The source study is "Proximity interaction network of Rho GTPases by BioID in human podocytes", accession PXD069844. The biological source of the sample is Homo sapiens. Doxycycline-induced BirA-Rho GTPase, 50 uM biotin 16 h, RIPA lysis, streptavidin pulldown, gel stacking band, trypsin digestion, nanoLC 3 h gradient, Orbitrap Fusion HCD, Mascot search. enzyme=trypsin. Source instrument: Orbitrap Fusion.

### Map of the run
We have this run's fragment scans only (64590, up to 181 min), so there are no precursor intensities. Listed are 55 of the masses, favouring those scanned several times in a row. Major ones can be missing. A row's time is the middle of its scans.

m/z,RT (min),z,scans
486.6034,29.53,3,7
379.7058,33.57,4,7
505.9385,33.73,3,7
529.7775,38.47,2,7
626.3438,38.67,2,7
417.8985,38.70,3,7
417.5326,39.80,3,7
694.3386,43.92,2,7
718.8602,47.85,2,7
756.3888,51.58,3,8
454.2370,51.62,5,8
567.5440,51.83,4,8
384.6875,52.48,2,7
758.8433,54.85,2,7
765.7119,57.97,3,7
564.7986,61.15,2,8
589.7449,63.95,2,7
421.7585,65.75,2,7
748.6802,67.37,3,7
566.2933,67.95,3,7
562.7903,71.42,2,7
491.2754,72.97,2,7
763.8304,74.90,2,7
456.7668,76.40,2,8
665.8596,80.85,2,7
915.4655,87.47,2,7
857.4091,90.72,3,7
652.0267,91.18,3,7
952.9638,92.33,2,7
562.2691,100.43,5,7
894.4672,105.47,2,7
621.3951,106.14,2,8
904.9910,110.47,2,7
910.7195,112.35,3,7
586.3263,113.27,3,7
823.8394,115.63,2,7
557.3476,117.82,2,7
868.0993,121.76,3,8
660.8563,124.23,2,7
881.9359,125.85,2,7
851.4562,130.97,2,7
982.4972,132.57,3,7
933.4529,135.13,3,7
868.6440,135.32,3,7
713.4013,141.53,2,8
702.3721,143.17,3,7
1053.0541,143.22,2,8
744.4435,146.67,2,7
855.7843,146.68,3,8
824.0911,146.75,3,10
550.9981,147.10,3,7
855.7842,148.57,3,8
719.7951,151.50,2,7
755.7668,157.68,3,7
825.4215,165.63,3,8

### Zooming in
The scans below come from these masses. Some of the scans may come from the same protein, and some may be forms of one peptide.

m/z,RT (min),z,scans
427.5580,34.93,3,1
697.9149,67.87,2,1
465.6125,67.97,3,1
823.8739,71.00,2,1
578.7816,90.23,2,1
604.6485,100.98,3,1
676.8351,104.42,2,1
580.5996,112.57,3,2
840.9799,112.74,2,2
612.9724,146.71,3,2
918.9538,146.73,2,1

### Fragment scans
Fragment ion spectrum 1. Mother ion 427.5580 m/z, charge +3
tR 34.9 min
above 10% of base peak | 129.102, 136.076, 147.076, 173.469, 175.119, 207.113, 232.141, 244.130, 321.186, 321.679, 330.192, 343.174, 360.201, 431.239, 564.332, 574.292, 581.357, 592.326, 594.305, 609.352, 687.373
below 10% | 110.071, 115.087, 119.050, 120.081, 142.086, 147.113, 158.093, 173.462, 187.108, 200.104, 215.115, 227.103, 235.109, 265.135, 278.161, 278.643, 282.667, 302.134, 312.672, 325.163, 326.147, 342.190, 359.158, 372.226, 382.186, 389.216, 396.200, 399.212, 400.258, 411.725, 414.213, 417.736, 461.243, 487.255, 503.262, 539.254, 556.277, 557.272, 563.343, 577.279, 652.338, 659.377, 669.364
Putative peptide: KGK(cm)DSLYAQGR
Probability correct: 40%
Not ruled out: K(cm)GKDSLYAQGR [30%]
Same sequence; the site is what is uncertain.
From: Ribosomal protein eL42-like (RPL36AL, Q969Q0), if the peptide is right
Fragment annotation for the first candidate: 136.076 (imm(Y)); 158.093 (y(1)-NH3+); 175.119 (y(1)+); 200.104 (int(AQ)); 207.113 (int(YA-CO)); 215.115 (y(2)-NH3+); 232.141 (y(2)+); 235.109 (int(YA)); 244.130 (b(4)++); 278.643 (b(5)-H2O++); 302.134 (int(K(cm)D)); 342.190 (y(3)-H2O+); 343.174 (y(3)-NH3+); 359.158 (int(GK(cm)D)); 360.201 (y(3)+); 372.226 (b(3)+); 414.213 (y(4)-NH3+); 431.239 (y(4)+); 461.243 (b(8)++); 487.255 (b(4)+); 556.277 (b(5)-H2O+); 574.292 (b(5)+); 577.279 (y(5)-NH3+); 594.305 (y(5)+); 659.377 (a(6)+); 669.364 (b(6)-H2O+); 687.373 (b(6)+)

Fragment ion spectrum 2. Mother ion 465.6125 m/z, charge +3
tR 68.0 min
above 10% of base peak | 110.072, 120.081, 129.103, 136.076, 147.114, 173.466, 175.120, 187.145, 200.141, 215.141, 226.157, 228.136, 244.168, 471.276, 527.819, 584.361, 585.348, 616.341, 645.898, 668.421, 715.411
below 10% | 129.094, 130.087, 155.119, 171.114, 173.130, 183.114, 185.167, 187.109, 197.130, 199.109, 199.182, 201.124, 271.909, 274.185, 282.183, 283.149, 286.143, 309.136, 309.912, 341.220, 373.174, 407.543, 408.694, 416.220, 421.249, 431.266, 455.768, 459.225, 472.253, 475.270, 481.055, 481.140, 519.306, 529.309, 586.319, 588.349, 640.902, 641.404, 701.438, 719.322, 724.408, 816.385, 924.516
Putative peptide: NLIITVRPANQR
Probability correct: 90%
From: Partitioning defective 6 homolog beta (PARD6B, Q9BYG5)
Fragment annotation: 175.120 (y(1)+); 200.141 (a(2)+); 228.136 (b(2)+); 341.220 (b(3)+); 471.276 (y(8)++); 519.306 (y(9)-NH3++); 527.819 (y(9)++); 584.361 (y(10)++); 640.902 (y(11)++); 641.404 (y(11)++ M+1); 724.408 (y(6)-NH3+); 924.516 (y(8)-NH3+)

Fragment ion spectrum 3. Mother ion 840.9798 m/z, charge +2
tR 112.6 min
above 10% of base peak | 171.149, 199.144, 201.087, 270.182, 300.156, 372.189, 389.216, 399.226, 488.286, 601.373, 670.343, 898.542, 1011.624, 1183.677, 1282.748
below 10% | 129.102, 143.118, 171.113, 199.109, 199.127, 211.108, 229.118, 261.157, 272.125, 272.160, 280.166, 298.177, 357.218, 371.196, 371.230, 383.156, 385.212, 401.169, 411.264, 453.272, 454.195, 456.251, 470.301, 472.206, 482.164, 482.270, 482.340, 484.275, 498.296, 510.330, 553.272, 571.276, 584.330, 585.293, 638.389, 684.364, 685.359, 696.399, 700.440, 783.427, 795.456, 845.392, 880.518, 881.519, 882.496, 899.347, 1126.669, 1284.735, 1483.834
Putative peptide: VVAEVGDIPTVLVQNK
Probability correct: 99%
From: Ras-related protein Rab-23 (RAB23, Q9ULC3)
Fragment annotation: 129.102 (y(1)-H2O+); 143.118 (int(VA-CO)); 171.113 (int(VA)); 171.149 (a(2)+); 199.109 (int(PT)); 199.144 (b(2)+); 201.087 (int(AE)); 211.108 (int(EV-H2O)); 229.118 (int(EV)); 261.157 (y(2)+); 270.182 (b(3)+); 272.125 (int(VGD)); 280.166 (int(PTV-H2O)); 298.177 (int(PTV)); 300.156 (int(VAE)); 371.230 (a(4)+); 372.189 (y(3)-NH3+); 385.212 (int(VGDI)); 389.216 (y(3)+); 399.226 (b(4)+); 401.169 (int(EVGD)); 411.264 (int(IPTV)); 470.301 (a(5)+); 488.286 (y(4)+); 498.296 (b(5)+); 510.330 (int(PTVLV)); 601.373 (y(5)+); 638.389 (int(PTVLVQ)); 670.343 (b(7)+); 700.440 (y(6)+); 783.427 (b(8)+); 881.519 (y(8)-NH3+); 898.542 (y(8)+); 1011.624 (y(9)+); 1183.677 (y(11)+); 1282.748 (y(12)+)

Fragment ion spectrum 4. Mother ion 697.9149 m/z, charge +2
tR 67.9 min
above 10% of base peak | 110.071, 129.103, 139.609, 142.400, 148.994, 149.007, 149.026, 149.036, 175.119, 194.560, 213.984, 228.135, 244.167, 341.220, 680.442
Same neutral mass as scan 2, at another charge and at about the same time. Recurring here: that scan's b(2)+, b(3)+ and y(1)+.
Putative peptide: NLIITVRPANQR
Probability correct: 90%
From: Partitioning defective 6 homolog beta (PARD6B, Q9BYG5)
Fragment annotation: 175.119 (y(1)+); 228.135 (b(2)+); 341.220 (b(3)+)

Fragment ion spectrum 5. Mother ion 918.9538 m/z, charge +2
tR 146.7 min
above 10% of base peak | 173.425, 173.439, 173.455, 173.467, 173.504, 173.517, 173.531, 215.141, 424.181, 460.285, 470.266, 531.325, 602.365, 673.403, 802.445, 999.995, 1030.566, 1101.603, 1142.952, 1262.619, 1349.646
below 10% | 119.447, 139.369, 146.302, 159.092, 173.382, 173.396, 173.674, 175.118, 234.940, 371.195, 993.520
Putative peptide: LTSSVSC(cm)ALDEAAAALTR
Probability correct: 99%
From: Ankyrin repeat domain-containing protein 17 (ANKRD17, O75179) (or a close relative)
Fragment annotation: 175.118 (y(1)+); 215.141 (b(2)+); 371.195 (b(4)-H2O+); 460.285 (y(4)+); 470.266 (b(5)-H2O+); 531.325 (y(5)+); 602.365 (y(6)+); 673.403 (y(7)+); 802.445 (y(8)+); 1030.566 (y(10)+); 1101.603 (y(11)+); 1262.619 (y(12)+); 1349.646 (y(13)+)

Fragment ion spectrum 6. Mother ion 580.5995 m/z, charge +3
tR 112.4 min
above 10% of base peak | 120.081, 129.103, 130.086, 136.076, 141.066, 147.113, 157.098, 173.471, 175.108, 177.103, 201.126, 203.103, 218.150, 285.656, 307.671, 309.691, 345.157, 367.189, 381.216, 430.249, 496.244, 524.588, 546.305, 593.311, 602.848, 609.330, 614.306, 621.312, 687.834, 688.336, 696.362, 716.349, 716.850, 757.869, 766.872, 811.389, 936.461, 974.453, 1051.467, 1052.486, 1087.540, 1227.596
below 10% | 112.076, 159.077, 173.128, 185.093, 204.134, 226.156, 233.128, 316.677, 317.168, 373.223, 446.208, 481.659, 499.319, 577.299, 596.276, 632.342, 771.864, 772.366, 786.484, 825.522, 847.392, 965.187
Putative peptide: no reliable match

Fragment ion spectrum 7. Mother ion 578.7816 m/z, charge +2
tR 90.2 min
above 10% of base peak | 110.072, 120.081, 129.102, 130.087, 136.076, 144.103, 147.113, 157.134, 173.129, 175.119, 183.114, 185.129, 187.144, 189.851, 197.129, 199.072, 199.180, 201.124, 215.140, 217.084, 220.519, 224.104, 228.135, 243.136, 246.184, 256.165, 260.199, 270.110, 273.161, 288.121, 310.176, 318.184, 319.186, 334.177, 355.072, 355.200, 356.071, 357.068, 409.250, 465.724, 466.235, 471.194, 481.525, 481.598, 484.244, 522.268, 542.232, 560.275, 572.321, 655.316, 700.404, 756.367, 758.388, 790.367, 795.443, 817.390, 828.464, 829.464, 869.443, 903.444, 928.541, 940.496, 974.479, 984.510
Putative peptide: ESALTLAC(cm)YK
Probability correct: 99%
From: Ankyrin repeat domain-containing protein 17 (ANKRD17, O75179) (or a close relative)
Fragment annotation: 129.102 (y(1)-H2O+); 130.087 (y(1)-NH3+); 136.076 (imm(Y)); 147.113 (y(1)+); 199.072 (b(2)-H2O+); 217.084 (b(2)+); 270.110 (b(3)-H2O+); 288.121 (b(3)+); 310.176 (y(2)+); 471.194 (y(3)+); 484.244 (b(5)-H2O+); 542.232 (y(4)+); 655.316 (y(5)+); 756.367 (y(6)+); 869.443 (y(7)+); 940.496 (y(8)+)

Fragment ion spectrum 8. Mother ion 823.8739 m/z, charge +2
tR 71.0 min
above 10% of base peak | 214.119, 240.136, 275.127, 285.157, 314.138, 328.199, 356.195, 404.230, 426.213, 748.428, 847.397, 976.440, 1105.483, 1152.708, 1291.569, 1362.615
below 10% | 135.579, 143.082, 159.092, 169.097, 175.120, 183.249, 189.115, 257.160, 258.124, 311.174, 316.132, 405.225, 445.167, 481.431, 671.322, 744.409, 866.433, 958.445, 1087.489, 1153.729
Putative peptide: AAAAAWEEPSSGN(deam)GTAR
Probability correct: 95%
From: Protein RCC2 (RCC2, Q9P258)
Fragment annotation: 143.082 (b(2)+); 159.092 (imm(W)); 175.120 (y(1)+); 214.119 (b(3)+); 258.124 (int(AW)); 285.157 (b(4)+); 314.138 (int(EPS)); 316.132 (int(WE)); 328.199 (a(5)+); 356.195 (b(5)+); 404.230 (y(4)+); 671.322 (b(7)+); 847.397 (y(9)+); 958.445 (y(10)-H2O+); 976.440 (y(10)+); 1087.489 (y(11)-H2O+); 1105.483 (y(11)+); 1291.569 (y(12)+); 1362.615 (y(13)+)

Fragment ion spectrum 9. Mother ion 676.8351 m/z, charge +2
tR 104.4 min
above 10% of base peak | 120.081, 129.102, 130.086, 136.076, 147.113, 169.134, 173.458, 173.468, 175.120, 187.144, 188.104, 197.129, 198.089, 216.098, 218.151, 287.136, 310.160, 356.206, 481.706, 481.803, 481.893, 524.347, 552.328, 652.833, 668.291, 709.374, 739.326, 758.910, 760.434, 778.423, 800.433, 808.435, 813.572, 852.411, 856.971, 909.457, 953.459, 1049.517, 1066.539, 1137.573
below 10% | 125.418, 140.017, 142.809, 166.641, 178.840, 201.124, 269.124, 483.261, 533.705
Putative peptide: NTALTLAC(cm)FQGR
Probability correct: 99%
From: Ankyrin repeat domain-containing protein 17 (ANKRD17, O75179) (or a close relative)
Fragment annotation: 120.081 (imm(F)); 175.120 (y(1)+); 188.104 (a(2)+); 198.089 (b(2)-H2O+); 216.098 (b(2)+); 269.124 (b(3)-H2O+); 287.136 (b(3)+); 483.261 (b(5)-H2O+); 668.291 (y(5)+); 739.326 (y(6)+); 852.411 (y(7)+); 953.459 (y(8)+); 1049.517 (y(9)-NH3+); 1066.539 (y(9)+); 1137.573 (y(10)+)

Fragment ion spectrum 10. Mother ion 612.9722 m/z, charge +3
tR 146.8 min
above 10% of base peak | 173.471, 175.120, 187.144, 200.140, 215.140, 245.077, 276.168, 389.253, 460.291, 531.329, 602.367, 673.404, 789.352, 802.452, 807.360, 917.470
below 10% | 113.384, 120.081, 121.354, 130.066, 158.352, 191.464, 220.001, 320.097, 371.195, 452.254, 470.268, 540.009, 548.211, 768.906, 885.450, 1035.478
The same neutral mass as scan 5, at another charge and at about the same time. The peaks in common include that scan's b(2)+, y(1)+, y(4)+, y(5)+, y(6)+, y(7)+ and y(8)+.
Putative peptide: LTSSVSC(cm)ALDEAAAALTR
Probability correct: 99%
From: Ankyrin repeat domain-containing protein 17 (ANKRD17, O75179) (or a close relative)
Fragment annotation: 175.120 (y(1)+); 187.144 (a(2)+); 215.140 (b(2)+); 245.077 (int(DE)); 276.168 (y(2)+); 371.195 (b(4)-H2O+); 389.253 (y(3)+); 460.291 (y(4)+); 470.268 (b(5)-H2O+); 531.329 (y(5)+); 602.367 (y(6)+); 673.404 (y(7)+); 789.352 (b(8)-H2O+); 802.452 (y(8)+); 807.360 (b(8)+); 917.470 (y(9)+); 1035.478 (b(10)+)

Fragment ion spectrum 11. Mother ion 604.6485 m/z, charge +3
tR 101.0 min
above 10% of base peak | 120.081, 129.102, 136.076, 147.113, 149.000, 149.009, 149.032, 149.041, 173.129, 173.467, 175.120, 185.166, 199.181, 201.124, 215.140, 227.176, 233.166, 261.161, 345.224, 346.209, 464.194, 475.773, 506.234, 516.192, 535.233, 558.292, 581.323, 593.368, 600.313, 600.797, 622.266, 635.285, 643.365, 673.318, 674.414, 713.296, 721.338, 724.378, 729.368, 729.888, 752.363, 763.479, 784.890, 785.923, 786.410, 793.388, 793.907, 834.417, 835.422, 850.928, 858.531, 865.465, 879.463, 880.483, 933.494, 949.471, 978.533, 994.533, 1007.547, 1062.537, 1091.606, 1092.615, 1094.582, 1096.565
Putative peptide: LIEGLSHEVIVSAAC(cm)GR
Probability correct: 99%
From: Protein RCC2 (RCC2, Q9P258)
Fragment annotation: 175.120 (y(1)+); 199.181 (a(2)+); 227.176 (b(2)+); 464.194 (y(4)+); 535.233 (y(5)+); 622.266 (y(6)+); 721.338 (y(7)+); 784.890 (y(15)-NH3++); 793.388 (y(15)++); 834.417 (y(8)+); 879.463 (b(8)+); 933.494 (y(9)+); 978.533 (b(9)+); 1062.537 (y(10)+); 1091.606 (b(10)+); 1092.615 (b(10)+ M+1)

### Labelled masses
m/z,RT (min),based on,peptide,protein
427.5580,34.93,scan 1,KGK(cm)DSLYAQGR (only a guess),"RPL36AL, if the peptide is right"
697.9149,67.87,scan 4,NLIITVRPANQR,PARD6B
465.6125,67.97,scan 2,NLIITVRPANQR,PARD6B
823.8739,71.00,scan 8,AAAAAWEEPSSGN(deam)GTAR,RCC2
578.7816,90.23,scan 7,ESALTLAC(cm)YK,ANKRD17 (or a close relative)
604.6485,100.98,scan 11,LIEGLSHEVIVSAAC(cm)GR,RCC2
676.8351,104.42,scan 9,NTALTLAC(cm)FQGR,ANKRD17 (or a close relative)
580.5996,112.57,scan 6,unknown,-
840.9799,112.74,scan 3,VVAEVGDIPTVLVQNK,RAB23
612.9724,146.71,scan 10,LTSSVSC(cm)ALDEAAAALTR,ANKRD17 (or a close relative)
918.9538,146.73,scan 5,LTSSVSC(cm)ALDEAAAALTR,ANKRD17 (or a close relative)

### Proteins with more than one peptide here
- Scans 5, 7, 9 and 10: 3 peptides of Ankyrin repeat domain-containing protein 17 (ANKRD17, O75179). These scans cover residues 204-221, 402-411 and 1253-1264 of its 2603 residues. Each could also come from a close relative.
- Scans 8 and 11: 2 peptides of Protein RCC2 (RCC2, Q9P258). These scans cover residues 6-22 and 195-211 of its 522 residues.